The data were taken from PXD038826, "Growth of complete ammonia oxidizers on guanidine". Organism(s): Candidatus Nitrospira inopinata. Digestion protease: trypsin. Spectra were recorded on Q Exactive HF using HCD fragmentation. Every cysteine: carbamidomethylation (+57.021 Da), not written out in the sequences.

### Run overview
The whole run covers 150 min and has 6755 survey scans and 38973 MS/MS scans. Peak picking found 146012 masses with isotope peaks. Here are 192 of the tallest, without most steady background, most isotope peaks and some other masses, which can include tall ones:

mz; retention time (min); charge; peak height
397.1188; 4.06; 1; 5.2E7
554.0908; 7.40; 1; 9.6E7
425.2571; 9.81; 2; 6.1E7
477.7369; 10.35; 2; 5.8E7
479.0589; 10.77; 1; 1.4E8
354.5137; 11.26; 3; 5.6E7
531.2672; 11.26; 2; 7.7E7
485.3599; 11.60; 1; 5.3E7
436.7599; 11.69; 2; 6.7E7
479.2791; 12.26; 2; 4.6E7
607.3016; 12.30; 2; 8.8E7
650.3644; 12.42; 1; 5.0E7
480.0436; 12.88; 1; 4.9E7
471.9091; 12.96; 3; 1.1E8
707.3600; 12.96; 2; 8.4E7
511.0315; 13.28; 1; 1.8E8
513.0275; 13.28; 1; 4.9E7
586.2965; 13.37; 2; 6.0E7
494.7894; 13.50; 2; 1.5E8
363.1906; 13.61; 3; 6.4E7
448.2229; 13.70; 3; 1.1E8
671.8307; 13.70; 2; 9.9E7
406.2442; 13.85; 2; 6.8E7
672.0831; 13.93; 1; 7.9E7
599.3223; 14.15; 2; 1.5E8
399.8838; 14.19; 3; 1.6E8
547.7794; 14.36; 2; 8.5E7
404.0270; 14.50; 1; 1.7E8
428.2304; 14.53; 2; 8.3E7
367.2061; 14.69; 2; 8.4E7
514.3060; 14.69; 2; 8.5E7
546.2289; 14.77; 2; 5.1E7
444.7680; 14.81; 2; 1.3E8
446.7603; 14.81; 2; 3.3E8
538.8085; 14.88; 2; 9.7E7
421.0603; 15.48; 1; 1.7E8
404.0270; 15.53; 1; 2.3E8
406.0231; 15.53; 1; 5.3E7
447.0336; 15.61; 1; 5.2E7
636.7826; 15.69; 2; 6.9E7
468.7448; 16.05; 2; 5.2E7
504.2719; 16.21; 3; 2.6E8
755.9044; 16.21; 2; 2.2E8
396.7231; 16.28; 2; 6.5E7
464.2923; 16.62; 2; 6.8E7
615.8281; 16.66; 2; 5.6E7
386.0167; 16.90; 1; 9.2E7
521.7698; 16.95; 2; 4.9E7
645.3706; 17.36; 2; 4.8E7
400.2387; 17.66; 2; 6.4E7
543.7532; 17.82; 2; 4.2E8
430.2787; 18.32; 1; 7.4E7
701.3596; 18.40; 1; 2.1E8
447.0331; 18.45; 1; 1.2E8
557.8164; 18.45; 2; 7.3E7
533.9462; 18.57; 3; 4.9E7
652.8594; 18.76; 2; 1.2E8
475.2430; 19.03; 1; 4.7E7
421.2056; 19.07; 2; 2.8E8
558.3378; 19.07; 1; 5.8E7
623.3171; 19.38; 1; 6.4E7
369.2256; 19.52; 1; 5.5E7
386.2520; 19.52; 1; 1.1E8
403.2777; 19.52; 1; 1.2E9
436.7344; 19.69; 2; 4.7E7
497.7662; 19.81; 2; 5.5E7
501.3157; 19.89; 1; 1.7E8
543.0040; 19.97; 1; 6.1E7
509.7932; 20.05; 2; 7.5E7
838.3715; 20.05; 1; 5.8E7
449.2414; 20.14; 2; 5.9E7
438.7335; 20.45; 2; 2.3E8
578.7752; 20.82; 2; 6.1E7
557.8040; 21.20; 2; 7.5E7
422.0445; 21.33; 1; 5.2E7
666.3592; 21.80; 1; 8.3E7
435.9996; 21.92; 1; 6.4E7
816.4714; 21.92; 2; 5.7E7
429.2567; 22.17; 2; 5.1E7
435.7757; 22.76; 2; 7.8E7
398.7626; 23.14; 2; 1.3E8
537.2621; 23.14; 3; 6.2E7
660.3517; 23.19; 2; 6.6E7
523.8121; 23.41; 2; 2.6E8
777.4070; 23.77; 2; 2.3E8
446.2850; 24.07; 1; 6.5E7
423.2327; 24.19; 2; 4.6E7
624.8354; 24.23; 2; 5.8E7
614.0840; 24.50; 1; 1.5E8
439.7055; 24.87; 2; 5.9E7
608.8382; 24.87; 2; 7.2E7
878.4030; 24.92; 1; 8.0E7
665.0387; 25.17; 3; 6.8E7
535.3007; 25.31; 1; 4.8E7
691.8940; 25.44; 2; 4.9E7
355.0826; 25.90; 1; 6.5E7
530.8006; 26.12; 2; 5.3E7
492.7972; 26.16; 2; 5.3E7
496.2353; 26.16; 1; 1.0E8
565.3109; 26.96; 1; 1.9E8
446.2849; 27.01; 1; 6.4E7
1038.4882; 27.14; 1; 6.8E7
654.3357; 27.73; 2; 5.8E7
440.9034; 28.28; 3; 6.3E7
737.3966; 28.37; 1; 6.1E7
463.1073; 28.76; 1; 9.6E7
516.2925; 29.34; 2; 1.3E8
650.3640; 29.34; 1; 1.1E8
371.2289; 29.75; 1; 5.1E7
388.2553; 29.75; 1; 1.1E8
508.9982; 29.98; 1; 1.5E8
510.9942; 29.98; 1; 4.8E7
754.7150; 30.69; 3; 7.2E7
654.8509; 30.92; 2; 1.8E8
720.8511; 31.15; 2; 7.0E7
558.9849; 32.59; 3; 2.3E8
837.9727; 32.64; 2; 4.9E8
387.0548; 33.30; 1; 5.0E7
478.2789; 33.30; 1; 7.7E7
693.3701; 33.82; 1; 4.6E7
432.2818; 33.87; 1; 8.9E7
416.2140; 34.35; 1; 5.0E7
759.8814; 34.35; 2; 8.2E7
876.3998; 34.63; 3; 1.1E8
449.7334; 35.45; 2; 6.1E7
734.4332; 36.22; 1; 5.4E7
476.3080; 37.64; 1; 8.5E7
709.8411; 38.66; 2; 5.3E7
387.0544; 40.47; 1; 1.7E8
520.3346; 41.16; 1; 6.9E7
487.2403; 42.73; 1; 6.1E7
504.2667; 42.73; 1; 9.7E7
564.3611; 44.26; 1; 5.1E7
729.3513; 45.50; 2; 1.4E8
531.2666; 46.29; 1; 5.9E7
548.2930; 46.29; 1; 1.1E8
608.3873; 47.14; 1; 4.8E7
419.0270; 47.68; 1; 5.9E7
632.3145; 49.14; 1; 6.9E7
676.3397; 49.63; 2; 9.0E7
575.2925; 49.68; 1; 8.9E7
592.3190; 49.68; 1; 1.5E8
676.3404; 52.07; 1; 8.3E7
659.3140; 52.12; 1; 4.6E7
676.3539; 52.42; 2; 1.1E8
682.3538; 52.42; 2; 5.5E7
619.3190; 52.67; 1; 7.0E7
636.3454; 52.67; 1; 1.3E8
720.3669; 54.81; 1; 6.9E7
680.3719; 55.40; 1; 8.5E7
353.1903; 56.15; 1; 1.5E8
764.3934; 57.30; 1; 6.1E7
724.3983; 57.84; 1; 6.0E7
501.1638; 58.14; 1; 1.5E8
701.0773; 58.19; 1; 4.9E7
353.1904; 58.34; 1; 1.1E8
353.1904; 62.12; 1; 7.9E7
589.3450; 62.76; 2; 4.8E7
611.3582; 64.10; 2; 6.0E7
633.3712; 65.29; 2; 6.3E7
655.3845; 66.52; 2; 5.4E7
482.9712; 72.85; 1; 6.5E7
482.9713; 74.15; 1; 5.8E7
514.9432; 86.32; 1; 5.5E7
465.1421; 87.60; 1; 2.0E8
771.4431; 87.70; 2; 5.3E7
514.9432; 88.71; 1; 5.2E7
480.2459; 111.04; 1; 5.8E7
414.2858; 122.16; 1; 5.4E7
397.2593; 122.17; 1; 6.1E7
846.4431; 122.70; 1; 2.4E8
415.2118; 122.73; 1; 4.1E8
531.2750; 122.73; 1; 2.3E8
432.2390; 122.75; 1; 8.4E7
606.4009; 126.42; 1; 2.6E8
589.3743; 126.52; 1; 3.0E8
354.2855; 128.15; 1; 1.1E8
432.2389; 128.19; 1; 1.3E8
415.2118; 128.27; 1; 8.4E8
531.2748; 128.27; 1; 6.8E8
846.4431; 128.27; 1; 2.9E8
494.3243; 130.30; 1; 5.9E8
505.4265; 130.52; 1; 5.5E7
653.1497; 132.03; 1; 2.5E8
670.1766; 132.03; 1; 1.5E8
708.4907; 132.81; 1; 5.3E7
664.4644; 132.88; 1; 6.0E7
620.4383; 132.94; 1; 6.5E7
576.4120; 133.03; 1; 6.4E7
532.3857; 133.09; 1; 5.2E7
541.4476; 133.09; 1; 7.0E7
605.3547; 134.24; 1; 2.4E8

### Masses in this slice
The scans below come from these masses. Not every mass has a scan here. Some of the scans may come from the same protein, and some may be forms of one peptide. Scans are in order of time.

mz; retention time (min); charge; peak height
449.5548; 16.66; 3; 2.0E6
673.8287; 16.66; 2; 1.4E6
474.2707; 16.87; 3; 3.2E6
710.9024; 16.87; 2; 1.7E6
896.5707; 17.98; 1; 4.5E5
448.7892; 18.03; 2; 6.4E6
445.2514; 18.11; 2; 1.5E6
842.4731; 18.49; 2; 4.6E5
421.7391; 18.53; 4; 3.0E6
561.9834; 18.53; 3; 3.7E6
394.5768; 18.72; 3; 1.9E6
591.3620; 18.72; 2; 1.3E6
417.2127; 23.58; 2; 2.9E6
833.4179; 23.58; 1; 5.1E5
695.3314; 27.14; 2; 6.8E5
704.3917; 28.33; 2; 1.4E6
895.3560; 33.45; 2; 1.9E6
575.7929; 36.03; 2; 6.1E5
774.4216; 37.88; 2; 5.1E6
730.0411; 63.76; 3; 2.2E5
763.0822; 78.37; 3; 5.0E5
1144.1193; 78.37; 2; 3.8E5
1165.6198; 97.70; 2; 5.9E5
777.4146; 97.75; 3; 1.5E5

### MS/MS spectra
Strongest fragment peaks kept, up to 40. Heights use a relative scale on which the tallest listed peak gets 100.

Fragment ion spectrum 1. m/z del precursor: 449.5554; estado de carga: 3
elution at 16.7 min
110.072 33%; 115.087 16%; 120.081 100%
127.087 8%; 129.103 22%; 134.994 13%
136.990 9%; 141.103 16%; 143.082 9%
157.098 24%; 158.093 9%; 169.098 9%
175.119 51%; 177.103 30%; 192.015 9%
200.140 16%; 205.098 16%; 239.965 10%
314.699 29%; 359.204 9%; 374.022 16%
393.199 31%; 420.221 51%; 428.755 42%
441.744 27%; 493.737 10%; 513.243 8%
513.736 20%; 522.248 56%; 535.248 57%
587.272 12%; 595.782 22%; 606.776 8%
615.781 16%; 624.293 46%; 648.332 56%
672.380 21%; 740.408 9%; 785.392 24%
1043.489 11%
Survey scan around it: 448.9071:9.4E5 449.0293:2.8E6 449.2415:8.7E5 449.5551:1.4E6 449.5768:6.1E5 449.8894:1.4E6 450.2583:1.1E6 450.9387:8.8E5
Assigned peaks: y1 +R = 175.119; y4 +SSA = 420.221; y5 +D = 535.248; y6 +L = 648.332; y7 +H = 785.392; y7²⁺ = 393.199; y9²⁺ +SN = 493.737; y10 +G = 1043.489; y10²⁺ = 522.248; y11²⁺ +F = 595.782; y12²⁺ +G = 624.293; b2 +VG = 157.098; y1-NH3 = 158.093; y10-H2O²⁺ = 513.243; y10-NH3²⁺ = 513.736; y11-NH3²⁺ = 587.272; y12-NH3²⁺ = 615.781; a2 = 129.103; internal GF-CO = 177.103; internal GF = 205.098; immonium H = 110.072; immonium F = 120.081
Rank 1: VGFGSNHLDSSAR
Match confidence: 0.99
Alternative assignments: none found
Protein: Putative NADH-quinone oxidoreductase, subunit G (NITINOP_1111, A0A0S4KUI4, Candidatus Nitrospira)

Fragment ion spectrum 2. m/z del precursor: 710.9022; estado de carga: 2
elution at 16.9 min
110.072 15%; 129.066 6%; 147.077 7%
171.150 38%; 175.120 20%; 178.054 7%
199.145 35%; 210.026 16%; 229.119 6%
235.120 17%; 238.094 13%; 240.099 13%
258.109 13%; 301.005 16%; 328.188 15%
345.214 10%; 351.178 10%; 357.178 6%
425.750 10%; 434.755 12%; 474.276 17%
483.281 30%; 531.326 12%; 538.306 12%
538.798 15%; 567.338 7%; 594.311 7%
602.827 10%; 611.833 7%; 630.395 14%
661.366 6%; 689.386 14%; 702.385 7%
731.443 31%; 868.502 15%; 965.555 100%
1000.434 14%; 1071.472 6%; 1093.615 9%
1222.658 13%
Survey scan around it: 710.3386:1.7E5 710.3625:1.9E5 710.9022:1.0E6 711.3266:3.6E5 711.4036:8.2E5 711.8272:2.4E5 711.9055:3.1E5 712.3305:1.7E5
Assigned peaks: y1 +R = 175.120; y5 = 531.326; y6 +V = 630.395; y7 +T = 731.443; y8 +H = 868.502; y8²⁺ = 434.755; y9 +P = 965.555; y9²⁺ = 483.281; y10 +Q = 1093.615; y11 +E = 1222.658; y11²⁺ = 611.833; y12²⁺ +V = 661.366; b2 +VV = 199.145; b3 +E = 328.188; y8-H2O²⁺ = 425.750; y9-H2O²⁺ = 474.276; y10-H2O²⁺ = 538.306; y10-NH3²⁺ = 538.798; y11-H2O²⁺ = 602.827; a2 = 171.150; precursor-NH3²⁺ = 702.385; internal VE = 229.119; internal PH = 235.120; internal EQ-H2O = 240.099; internal EQ = 258.109; internal VEQ = 357.178; immonium H = 110.072
Rank 1: VVEQPHTVATAIR
Match confidence: 0.99
Alternative assignments: none found
Protein: Threonine synthase (thrC, A0A0S4KR17, Candidatus Nitrospira)

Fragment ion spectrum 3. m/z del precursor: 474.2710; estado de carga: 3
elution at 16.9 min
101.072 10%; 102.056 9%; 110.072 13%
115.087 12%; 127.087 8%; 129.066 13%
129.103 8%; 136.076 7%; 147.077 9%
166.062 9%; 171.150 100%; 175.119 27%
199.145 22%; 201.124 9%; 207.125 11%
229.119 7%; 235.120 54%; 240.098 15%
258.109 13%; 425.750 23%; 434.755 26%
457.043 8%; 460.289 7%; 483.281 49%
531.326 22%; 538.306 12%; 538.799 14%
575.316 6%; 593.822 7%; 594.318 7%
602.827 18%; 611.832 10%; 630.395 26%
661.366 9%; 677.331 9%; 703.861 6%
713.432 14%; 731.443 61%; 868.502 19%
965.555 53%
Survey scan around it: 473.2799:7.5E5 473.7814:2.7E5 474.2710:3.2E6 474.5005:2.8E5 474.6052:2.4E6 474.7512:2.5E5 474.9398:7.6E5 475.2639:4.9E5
Same neutral mass as scan 2, at another charge and at about the same time. Shared peaks include that scan's y6, y7, y8, y8²⁺, y9, y9²⁺, y11²⁺ and y12²⁺.
Assigned peaks: y1 +R = 175.119; y4 +TAI = 460.289; y5 +A = 531.326; y6 +V = 630.395; y7 +T = 731.443; y8 +H = 868.502; y8²⁺ = 434.755; y9 +P = 965.555; y9²⁺ = 483.281; y11²⁺ +EQ = 611.832; y12²⁺ +V = 661.366; b2 +VV = 199.145; y7-H2O = 713.432; y8-H2O²⁺ = 425.750; y10-H2O²⁺ = 538.306; y10-NH3²⁺ = 538.799; y11-H2O²⁺ = 602.827; a2 = 171.150; internal TV = 201.124; internal PH-CO = 207.125; internal VE = 229.119; internal PH = 235.120; internal EQ-H2O = 240.098; internal EQ = 258.109; immonium Q = 101.072; immonium E = 102.056; immonium H = 110.072
Rank 1: VVEQPHTVATAIR
Match confidence: 0.99
Alternative assignments: none found
Protein: Threonine synthase (thrC, A0A0S4KR17, Candidatus Nitrospira)

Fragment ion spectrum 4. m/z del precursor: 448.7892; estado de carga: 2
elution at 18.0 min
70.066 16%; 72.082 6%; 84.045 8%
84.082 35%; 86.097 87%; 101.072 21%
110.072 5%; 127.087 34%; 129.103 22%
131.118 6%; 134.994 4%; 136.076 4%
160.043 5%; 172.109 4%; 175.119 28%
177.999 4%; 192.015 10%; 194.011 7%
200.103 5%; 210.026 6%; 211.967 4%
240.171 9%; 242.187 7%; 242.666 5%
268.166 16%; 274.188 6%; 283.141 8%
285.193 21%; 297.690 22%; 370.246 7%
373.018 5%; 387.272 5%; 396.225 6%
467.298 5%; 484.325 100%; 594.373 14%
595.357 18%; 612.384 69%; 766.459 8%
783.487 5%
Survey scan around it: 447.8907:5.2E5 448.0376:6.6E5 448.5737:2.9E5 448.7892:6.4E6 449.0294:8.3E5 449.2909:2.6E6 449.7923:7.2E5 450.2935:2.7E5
Assigned peaks: y1 +R = 175.119; y2 +V = 274.188; y3 +L = 387.272; y4 +P = 484.325; y4²⁺ = 242.666; y5 +Q = 612.384; y6 +K(+43.01) = 783.487; b2 +LK(+43.01) = 285.193; y3-NH3 = 370.246; y4-NH3 = 467.298; y5-NH3 = 595.357; y6-NH3 = 766.459; b2-NH3 = 268.166; b3-NH3 = 396.225; immonium P = 70.066; immonium V = 72.082; immonium Q-NH3 = 84.045; immonium L/I = 86.097; immonium Q = 101.072
Rank 1: LK(+43.01)QPLVR
Match confidence: 0.90
Alternative assignments: none found
Protein: Putative NADH-quinone oxidoreductase, subunit G (NITINOP_1111, A0A0S4KUI4, Candidatus Nitrospira)

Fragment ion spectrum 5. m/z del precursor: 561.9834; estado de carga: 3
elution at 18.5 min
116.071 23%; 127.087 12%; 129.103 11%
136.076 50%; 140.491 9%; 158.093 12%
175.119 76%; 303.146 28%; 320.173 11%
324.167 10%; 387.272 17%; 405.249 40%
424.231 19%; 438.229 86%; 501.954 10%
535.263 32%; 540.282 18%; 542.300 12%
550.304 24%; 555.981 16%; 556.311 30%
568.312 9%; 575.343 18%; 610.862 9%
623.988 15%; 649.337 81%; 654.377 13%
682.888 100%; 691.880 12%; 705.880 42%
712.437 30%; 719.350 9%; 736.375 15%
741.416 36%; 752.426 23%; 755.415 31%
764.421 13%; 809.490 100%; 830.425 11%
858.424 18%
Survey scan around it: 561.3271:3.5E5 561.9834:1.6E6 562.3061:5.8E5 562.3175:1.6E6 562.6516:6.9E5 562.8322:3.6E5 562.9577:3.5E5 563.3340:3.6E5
Assigned peaks: y1 +R = 175.119; y3 +LV = 387.272; y6 +PVE = 712.437; y7 +P = 809.490; y7²⁺ = 405.249; y10²⁺ +PSR = 575.343; y11²⁺ +A = 610.862; y12²⁺ +S = 654.377; y13²⁺ +G = 682.888; b2 +YR = 320.173; b5 +GSA = 535.263; b7 +PS = 719.350; b8²⁺ +R = 438.229; b12²⁺ = 649.337; b13²⁺ +L = 705.880; b14²⁺ +V = 755.415; y1-NH3 = 158.093; y14-NH3²⁺ = 752.426; b2-NH3 = 303.146; b8-NH3 = 858.424; precursor-H2O³⁺ = 555.981; precursor-NH3³⁺ = 556.311; immonium Y = 136.076
Rank 1: YRGSAPSRPPVELVR
Match confidence: 0.99
Alternative assignments: none found
Protein: Membrane protein insertase YidC (yidC, A0A0S4KRP2, Candidatus Nitrospira)

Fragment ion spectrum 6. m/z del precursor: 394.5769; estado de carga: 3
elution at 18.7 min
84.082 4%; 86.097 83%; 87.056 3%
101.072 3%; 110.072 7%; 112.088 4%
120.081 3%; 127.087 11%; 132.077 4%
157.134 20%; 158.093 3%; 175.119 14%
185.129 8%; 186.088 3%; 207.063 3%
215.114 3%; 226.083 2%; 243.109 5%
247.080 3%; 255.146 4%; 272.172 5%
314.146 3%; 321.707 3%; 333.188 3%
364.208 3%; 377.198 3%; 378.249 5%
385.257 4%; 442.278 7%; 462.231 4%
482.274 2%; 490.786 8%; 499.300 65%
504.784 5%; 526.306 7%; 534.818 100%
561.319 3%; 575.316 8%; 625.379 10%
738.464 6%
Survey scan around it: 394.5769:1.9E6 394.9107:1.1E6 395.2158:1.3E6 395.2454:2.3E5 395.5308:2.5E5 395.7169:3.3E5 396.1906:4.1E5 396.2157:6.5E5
Assigned peaks: y1 +R = 175.119; y2 +P = 272.172; y3 +L = 385.257; y5²⁺ +TR = 321.707; y6²⁺ +I = 378.249; y7²⁺ +Q = 442.278; y8²⁺ +N = 499.300; y9²⁺ +A = 534.818; b2 +LA = 185.129; y1-NH3 = 158.093; y2-NH3 = 255.146; y5-NH3 = 625.379; y6-NH3 = 738.464; y8-NH3²⁺ = 490.786; y9-NH3²⁺ = 526.306; a2 = 157.134; internal AN = 186.088; internal NQ-CO = 215.114; internal NQ = 243.109; internal ANQ = 314.146; immonium L/I = 86.097; immonium N = 87.056; immonium Q = 101.072; immonium R-NH3 = 112.088
Rank 1: LANQITRLPR
Match confidence: 0.99
Alternative assignments: none found
Protein: Threonine synthase (thrC, A0A0S4KR17, Candidatus Nitrospira)

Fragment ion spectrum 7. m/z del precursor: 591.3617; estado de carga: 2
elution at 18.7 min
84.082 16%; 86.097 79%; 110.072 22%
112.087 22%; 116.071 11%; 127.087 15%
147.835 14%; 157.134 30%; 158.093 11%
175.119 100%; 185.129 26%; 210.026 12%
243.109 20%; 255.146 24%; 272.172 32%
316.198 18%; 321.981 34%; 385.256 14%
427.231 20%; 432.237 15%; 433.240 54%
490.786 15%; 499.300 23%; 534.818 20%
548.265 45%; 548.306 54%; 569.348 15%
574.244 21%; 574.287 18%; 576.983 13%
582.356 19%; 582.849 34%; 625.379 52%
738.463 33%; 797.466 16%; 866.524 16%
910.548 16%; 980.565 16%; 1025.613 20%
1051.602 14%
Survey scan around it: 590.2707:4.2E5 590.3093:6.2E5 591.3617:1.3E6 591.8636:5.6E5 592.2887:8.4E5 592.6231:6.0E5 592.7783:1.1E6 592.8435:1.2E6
Same neutral mass as scan 6, in a different charge state and at about the same time. Shared peaks include that scan's b2, y1, y2, y3, y8²⁺ and y9²⁺.
Assigned peaks: y1 +R = 175.119; y2 +P = 272.172; y3 +L = 385.256; y8²⁺ = 499.300; y9²⁺ +A = 534.818; b2 +LA = 185.129; b4 +NQ = 427.231; b7 +ITR = 797.466; b8 +L = 910.548; y1-NH3 = 158.093; y2-NH3 = 255.146; y5-NH3 = 625.379; y6-NH3 = 738.463; y7-NH3 = 866.524; y8-NH3 = 980.565; y8-NH3²⁺ = 490.786; y9-NH3 = 1051.602; a2 = 157.134; precursor-H2O²⁺ = 582.356; precursor-NH3²⁺ = 582.849; internal NQ = 243.109; immonium L/I = 86.097; immonium R-NH3 = 112.087
Rank 1: LANQITRLPR
Match confidence: 0.99
Alternative assignments: none found
Protein: Threonine synthase (thrC, A0A0S4KR17, Candidatus Nitrospira)

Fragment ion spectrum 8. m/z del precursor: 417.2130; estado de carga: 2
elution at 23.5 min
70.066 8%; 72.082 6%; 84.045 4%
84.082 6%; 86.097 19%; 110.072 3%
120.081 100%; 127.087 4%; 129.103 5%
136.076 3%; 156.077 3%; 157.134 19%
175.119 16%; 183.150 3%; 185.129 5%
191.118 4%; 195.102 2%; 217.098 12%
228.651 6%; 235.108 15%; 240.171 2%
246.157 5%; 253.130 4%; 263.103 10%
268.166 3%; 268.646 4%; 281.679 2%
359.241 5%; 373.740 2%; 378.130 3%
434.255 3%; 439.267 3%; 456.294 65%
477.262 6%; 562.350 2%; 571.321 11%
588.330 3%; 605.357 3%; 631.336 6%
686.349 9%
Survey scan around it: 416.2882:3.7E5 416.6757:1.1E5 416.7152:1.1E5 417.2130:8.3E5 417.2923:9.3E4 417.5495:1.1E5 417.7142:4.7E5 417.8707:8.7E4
Assigned peaks: y1 +R = 175.119; y2 +A = 246.157; y3 +I = 359.241; y4 +P = 456.294; y4²⁺ = 228.651; y5 +D = 571.321; y6 +D = 686.349; b2 +FD = 263.103; b3 +D = 378.130; y4-NH3 = 439.267; a2 = 235.108; internal IA-CO = 157.134; internal IA = 185.129; immonium P = 70.066; immonium L/I = 86.097; immonium F = 120.081
Rank 1: FDDPIAR
Match confidence: 0.99
Alternative assignments: none found
Protein: Putative NADH-quinone oxidoreductase, subunit G (NITINOP_1111, A0A0S4KUI4, Candidatus Nitrospira)

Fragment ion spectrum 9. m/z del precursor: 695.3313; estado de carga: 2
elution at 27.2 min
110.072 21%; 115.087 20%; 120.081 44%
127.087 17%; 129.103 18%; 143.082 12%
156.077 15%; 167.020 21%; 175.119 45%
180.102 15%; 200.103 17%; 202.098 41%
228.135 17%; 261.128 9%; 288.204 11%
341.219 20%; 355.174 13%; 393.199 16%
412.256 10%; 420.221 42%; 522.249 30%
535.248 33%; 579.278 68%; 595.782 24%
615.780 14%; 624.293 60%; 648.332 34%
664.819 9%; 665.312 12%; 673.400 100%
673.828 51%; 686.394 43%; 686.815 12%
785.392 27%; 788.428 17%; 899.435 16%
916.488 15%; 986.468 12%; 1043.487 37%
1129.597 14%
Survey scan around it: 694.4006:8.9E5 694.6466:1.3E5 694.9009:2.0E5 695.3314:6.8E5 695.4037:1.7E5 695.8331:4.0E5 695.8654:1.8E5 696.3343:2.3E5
Against scan 1, the neutral mass is about 43.00 Da heavier. The peaks in common include that scan's y5, y6, y7, y7²⁺, y10, y10²⁺, y11²⁺ and y12²⁺. Shifted by that mass: scan 1's b2 to 200.103.
Assigned peaks: y1 +R = 175.119; y4 +SSA = 420.221; y5 +D = 535.248; y6 +L = 648.332; y7 +H = 785.392; y7²⁺ = 393.199; y8 +N = 899.435; y9 +S = 986.468; y10 +G = 1043.487; y10²⁺ = 522.249; y11²⁺ +F = 595.782; y12²⁺ +G = 624.293; b1 +(+43.01)-V = 143.082; b2 +G = 200.103; y12-NH3²⁺ = 615.780; a1 = 115.087; precursor-NH3²⁺ = 686.815; immonium H = 110.072; immonium F = 120.081
Rank 1: (+43.01)-VGFGSNHLDSSAR
Match confidence: 0.85
Alternative assignments: none found
Protein: Putative NADH-quinone oxidoreductase, subunit G (NITINOP_1111, A0A0S4KUI4, Candidatus Nitrospira)

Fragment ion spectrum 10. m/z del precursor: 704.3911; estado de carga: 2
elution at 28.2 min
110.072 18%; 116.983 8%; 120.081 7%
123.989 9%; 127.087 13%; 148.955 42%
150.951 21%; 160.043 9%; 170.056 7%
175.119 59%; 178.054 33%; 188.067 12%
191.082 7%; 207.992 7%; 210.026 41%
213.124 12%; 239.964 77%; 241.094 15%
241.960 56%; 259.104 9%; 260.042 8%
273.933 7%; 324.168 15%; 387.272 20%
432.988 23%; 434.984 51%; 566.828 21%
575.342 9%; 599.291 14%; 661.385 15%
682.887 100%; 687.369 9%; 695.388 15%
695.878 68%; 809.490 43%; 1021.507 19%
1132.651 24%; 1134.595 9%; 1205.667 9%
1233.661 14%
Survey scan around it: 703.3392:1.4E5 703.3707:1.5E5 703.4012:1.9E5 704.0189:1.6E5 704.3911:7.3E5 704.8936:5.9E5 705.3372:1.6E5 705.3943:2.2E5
Compared with scan 5, this peptide measures about 276.16 Da lighter. The peaks in common include scan 5's y1, y3, y7 and y10²⁺. Shifted by that mass: that scan's b5 to 259.104 (b3 here).
Assigned peaks: y1 +R = 175.119; y3 +LV = 387.272; y7 = 809.490; y10²⁺ +PSR = 575.342; b2 +(+43.01)-GS = 188.067; b3 +A = 259.104; b6 +PSR = 599.291; b10 = 1021.507; b11 +L = 1134.595; b12 +V = 1233.661; y10-NH3 = 1132.651; y10-NH3²⁺ = 566.828; b2-H2O = 170.056; b3-H2O = 241.094; a12 = 1205.667; precursor-H2O²⁺ = 695.388; precursor-NH3²⁺ = 695.878
Rank 1: (+43.01)-GSAPSRPPVELVR
Match confidence: 0.80
Alternative assignments: none found
Protein: Membrane protein insertase YidC (yidC, A0A0S4KRP2, Candidatus Nitrospira), if the peptide is right

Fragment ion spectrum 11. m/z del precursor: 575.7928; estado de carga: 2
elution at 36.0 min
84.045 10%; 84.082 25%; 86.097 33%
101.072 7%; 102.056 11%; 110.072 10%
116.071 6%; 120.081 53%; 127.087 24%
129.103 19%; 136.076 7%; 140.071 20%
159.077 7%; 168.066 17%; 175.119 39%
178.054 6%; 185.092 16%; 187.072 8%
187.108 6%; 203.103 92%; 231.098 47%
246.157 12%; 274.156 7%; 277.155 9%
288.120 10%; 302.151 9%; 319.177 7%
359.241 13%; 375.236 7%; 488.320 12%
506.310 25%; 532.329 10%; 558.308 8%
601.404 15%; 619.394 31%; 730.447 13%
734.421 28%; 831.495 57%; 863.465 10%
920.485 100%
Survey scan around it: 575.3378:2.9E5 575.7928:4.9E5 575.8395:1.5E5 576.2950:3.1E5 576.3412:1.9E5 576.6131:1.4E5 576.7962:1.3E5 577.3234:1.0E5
Assigned peaks: y1 +R = 175.119; y2 +A = 246.157; y3 +L = 359.241; y4 +F = 506.310; y5 +L = 619.394; y6 +D = 734.421; y7 +E = 863.465; y8 +G = 920.485; b2 +TE = 231.098; b3 +G = 288.120; a2 = 203.103; internal EG-CO = 159.077; internal EG = 187.072; immonium E-H2O = 84.045; immonium L/I = 86.097; immonium E = 102.056; immonium F = 120.081
Rank 1: TEGEDLFLAR
Match confidence: 0.99
Alternative assignments: none found
Protein: Putative NADH-quinone oxidoreductase, subunit G (NITINOP_1111, A0A0S4KUI4, Candidatus Nitrospira)

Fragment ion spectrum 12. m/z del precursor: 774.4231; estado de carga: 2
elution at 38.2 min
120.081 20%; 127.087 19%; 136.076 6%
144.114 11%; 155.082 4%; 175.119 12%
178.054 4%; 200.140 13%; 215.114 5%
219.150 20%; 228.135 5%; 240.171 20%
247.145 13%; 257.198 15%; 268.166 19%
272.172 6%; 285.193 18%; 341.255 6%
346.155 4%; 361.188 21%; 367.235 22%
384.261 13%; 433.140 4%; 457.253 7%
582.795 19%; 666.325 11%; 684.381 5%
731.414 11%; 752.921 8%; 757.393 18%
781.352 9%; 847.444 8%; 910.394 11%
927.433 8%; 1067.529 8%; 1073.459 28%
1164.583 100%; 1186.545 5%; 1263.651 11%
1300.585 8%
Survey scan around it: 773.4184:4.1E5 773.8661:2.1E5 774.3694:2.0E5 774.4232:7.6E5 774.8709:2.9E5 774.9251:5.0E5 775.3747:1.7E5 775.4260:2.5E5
Assigned peaks: y1 +R = 175.119; y2 +P = 272.172; y4 +GQ = 457.253; y6 +NL = 684.381; y7 +Y = 847.444; y9 +GY = 1067.529; y10 +P = 1164.583; y10²⁺ = 582.795; y11 +V = 1263.651; b2 +(+43.01)-KL = 285.193; b3 +V = 384.261; b2-NH3 = 268.166; b3-NH3 = 367.235; a1 = 144.114; a2 = 257.198; internal PG-CO = 127.087; internal PG = 155.082; internal NL-CO = 200.140; internal NL = 228.135; immonium Y = 136.076
Rank 1: (+43.01)-KLVPGYYNLGQPR
Match confidence: 0.55
Alternative assignments: K(+43.01)LVPGYYNLGQPR (0.35)
Protein: Putative NADH-quinone oxidoreductase, subunit G (NITINOP_1111, A0A0S4KUI4, Candidatus Nitrospira)

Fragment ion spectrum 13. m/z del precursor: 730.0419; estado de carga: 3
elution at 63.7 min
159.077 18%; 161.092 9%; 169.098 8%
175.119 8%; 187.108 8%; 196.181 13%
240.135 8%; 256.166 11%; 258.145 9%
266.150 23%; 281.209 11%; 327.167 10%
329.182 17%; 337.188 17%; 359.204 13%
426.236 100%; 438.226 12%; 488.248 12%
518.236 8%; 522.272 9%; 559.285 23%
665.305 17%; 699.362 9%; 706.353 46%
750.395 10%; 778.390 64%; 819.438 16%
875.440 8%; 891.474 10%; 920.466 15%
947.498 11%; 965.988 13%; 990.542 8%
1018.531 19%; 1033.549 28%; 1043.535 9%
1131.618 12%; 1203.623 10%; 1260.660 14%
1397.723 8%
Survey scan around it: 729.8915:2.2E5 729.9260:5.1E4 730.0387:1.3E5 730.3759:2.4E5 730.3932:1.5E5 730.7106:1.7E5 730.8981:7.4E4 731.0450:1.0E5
Assigned peaks: y1 +R = 175.119; y3 +SP = 359.204; y4 +E = 488.248; y5 +A = 559.285; y6 +F = 706.353; y7 +I = 819.438; y8 +Q = 947.498; y9 +A = 1018.531; y10 +I = 1131.618; y11 +E = 1260.660; y12 +H = 1397.723; y12²⁺ = 699.362; y17²⁺ = 965.988; b2 +TG = 159.077; b3 +V = 258.145; b3-H2O = 240.135; b4-H2O = 327.167; b5-H2O = 426.236; internal VS-H2O = 169.098; internal VS = 187.108
Rank 1: TGVSVEAFHEIAQIFAESPR
Match confidence: 0.99
Alternative assignments: none found
Protein: Putative NADH-quinone oxidoreductase, subunit G (NITINOP_1111, A0A0S4KUI4, Candidatus Nitrospira)

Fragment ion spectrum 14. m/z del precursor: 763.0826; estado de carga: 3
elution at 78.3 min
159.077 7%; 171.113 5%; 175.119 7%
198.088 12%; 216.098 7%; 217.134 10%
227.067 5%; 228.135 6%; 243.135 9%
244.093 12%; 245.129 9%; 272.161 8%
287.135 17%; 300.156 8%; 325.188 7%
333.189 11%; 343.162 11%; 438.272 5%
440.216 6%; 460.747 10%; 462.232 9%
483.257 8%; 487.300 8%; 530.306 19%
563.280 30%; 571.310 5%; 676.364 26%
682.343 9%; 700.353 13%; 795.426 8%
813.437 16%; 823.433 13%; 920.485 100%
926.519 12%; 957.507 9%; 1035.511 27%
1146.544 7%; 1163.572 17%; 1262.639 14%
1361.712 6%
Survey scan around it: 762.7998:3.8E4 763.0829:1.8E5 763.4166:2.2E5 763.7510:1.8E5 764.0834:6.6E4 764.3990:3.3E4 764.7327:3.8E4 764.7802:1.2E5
Assigned peaks: y1 +R = 175.119; y3 +TG = 333.189; y4 +E = 462.232; y5 +T = 563.280; y6 +L = 676.364; y7 +F = 823.433; y8 +P = 920.485; y8²⁺ = 460.747; y9 +D = 1035.511; y10 +Q = 1163.572; y11 +V = 1262.639; y12 +V = 1361.712; b2 +SA = 159.077; b3 +L = 272.161; b6 +EGL = 571.310; b7 +E = 700.353; b8 +L = 813.437; b9 +L = 926.519; y10-NH3 = 1146.544; b5-H2O = 440.216; b7-H2O = 682.343; b8-H2O = 795.426; internal GL = 171.113; internal QD-CO = 216.098; internal PF-CO = 217.134; internal VQ = 228.135; internal LE = 243.135; internal QD = 244.093; internal PF = 245.129; internal LEG = 300.156; internal VQD = 343.162
Rank 1: SALEGLELLVVQDPFLTETGR
Match confidence: 0.99
Alternative assignments: none found
Protein: Putative NADH-quinone oxidoreductase, subunit G (NITINOP_1111, A0A0S4KUI4, Candidatus Nitrospira)

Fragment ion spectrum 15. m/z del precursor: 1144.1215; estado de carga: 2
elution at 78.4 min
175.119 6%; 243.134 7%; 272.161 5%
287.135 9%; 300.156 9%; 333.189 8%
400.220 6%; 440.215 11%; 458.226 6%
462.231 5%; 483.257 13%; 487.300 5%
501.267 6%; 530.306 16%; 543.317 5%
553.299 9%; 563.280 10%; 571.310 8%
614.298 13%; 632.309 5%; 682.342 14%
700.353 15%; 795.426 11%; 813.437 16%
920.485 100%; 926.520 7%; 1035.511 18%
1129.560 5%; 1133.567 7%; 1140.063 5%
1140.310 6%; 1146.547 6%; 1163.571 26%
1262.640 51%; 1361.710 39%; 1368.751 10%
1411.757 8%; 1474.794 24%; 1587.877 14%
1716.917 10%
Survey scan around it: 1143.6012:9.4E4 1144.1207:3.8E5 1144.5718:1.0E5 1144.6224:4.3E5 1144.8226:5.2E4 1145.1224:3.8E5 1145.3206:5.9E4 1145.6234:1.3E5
Same neutral mass as scan 14, in a different charge state and at about the same time. Shared peaks include that scan's y3, y4, y5, y8, y9, y10, y11 and y12.
Assigned peaks: y1 +R = 175.119; y3 +TG = 333.189; y4 +E = 462.231; y5 +T = 563.280; y8 +PFL = 920.485; y9 +D = 1035.511; y10 +Q = 1163.571; y11 +V = 1262.640; y12 +V = 1361.710; y13 +L = 1474.794; y14 +L = 1587.877; y15 +E = 1716.917; b3 +SAL = 272.161; b5 +EG = 458.226; b6 +L = 571.310; b7 +E = 700.353; b8 +L = 813.437; b9 +L = 926.520; y10-NH3 = 1146.547; b5-H2O = 440.215; b6-H2O = 553.299; b7-H2O = 682.342; b8-H2O = 795.426; a6 = 543.317; internal LE = 243.134; internal LEG = 300.156
Rank 1: SALEGLELLVVQDPFLTETGR
Match confidence: 0.99
Alternative assignments: none found
Protein: Putative NADH-quinone oxidoreductase, subunit G (NITINOP_1111, A0A0S4KUI4, Candidatus Nitrospira)

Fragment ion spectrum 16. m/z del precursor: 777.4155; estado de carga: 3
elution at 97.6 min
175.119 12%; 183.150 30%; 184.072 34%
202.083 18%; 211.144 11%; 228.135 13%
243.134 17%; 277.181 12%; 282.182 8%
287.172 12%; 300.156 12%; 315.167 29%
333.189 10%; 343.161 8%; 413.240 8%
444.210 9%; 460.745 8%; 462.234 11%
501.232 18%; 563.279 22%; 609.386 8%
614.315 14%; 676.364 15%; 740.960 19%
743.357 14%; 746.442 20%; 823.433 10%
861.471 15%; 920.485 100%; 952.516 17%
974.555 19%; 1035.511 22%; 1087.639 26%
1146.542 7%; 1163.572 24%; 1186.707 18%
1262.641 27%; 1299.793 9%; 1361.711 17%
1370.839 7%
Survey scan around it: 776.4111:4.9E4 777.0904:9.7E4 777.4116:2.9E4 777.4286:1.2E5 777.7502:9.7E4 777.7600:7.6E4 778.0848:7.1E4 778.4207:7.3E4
Relative to scan 15, the neutral mass is about 43.00 Da heavier. The peaks in common include scan 15's y3, y4, y5, y8, y9, y10, y11 and y12. Moved by the same mass: that scan's b5 to 501.232, b6 to 614.315, b7 to 743.357.
Assigned peaks: y1 +R = 175.119; y3 +TG = 333.189; y4 +E = 462.234; y5 +T = 563.279; y6 +L = 676.364; y7 +F = 823.433; y8 +P = 920.485; y8²⁺ = 460.745; y9 +D = 1035.511; y10 +Q = 1163.572; y11 +V = 1262.641; y12 +V = 1361.711; b2 +(+43.01)-SA = 202.083; b3 +L = 315.167; b4 +E = 444.210; b5 +G = 501.232; b6 +L = 614.315; b7 +E = 743.357; y10-NH3 = 1146.542; b2-H2O = 184.072; a3 = 287.172; internal VQ = 228.135; internal LE = 243.134; internal LEG = 300.156; internal VQD = 343.161; internal LEGL = 413.240
Rank 1: (+43.01)-SALEGLELLVVQDPFLTETGR
Match confidence: 0.90
Alternative assignments: none found
Protein: Putative NADH-quinone oxidoreductase, subunit G (NITINOP_1111, A0A0S4KUI4, Candidatus Nitrospira)

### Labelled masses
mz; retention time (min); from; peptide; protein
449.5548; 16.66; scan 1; VGFGSNHLDSSAR; Putative NADH-quinone oxidoreductase, subunit G (A0A0S4KUI4)
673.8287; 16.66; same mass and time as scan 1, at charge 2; VGFGSNHLDSSAR; Putative NADH-quinone oxidoreductase, subunit G (A0A0S4KUI4)
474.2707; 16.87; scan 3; VVEQPHTVATAIR; thrC
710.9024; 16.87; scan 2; VVEQPHTVATAIR; thrC
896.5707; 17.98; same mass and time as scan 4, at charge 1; LK(+43.01)QPLVR; Putative NADH-quinone oxidoreductase, subunit G (A0A0S4KUI4)
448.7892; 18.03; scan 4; LK(+43.01)QPLVR; Putative NADH-quinone oxidoreductase, subunit G (A0A0S4KUI4)
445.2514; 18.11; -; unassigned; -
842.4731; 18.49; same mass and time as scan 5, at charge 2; YRGSAPSRPPVELVR; yidC
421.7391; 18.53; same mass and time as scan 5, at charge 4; YRGSAPSRPPVELVR; yidC
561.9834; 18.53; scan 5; YRGSAPSRPPVELVR; yidC
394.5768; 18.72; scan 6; LANQITRLPR; thrC
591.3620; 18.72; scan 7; LANQITRLPR; thrC
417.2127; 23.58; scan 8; FDDPIAR; Putative NADH-quinone oxidoreductase, subunit G (A0A0S4KUI4)
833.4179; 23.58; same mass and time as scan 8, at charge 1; FDDPIAR; Putative NADH-quinone oxidoreductase, subunit G (A0A0S4KUI4)
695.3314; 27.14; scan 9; (+43.01)-VGFGSNHLDSSAR; Putative NADH-quinone oxidoreductase, subunit G (A0A0S4KUI4)
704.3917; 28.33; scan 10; (+43.01)-GSAPSRPPVELVR (uncertain); yidC, if the peptide is right
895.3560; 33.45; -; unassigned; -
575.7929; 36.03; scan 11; TEGEDLFLAR; Putative NADH-quinone oxidoreductase, subunit G (A0A0S4KUI4)
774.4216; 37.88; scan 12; (+43.01)-KLVPGYYNLGQPR (site uncertain); Putative NADH-quinone oxidoreductase, subunit G (A0A0S4KUI4)
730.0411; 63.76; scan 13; TGVSVEAFHEIAQIFAESPR; Putative NADH-quinone oxidoreductase, subunit G (A0A0S4KUI4)
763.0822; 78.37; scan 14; SALEGLELLVVQDPFLTETGR; Putative NADH-quinone oxidoreductase, subunit G (A0A0S4KUI4)
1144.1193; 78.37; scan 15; SALEGLELLVVQDPFLTETGR; Putative NADH-quinone oxidoreductase, subunit G (A0A0S4KUI4)
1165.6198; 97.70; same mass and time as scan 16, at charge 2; (+43.01)-SALEGLELLVVQDPFLTETGR; Putative NADH-quinone oxidoreductase, subunit G (A0A0S4KUI4)
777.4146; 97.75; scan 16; (+43.01)-SALEGLELLVVQDPFLTETGR; Putative NADH-quinone oxidoreductase, subunit G (A0A0S4KUI4)

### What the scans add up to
- Scans 1, 4, 8, 9, 11, 12, 13, 14, 15 and 16: 7 peptides of Putative NADH-quinone oxidoreductase, subunit G (NITINOP_1111, A0A0S4KUI4, Candidatus Nitrospira). These scans cover residues 88-97, 296-302, 357-369, 503-522, 589-595, 649-669 and 739-751 of its 897 residues.
- Scans 2, 3, 6 and 7: 2 peptides of Threonine synthase (thrC, A0A0S4KR17, Candidatus Nitrospira). These scans cover residues 208-217 and 234-246 of its 354 residues.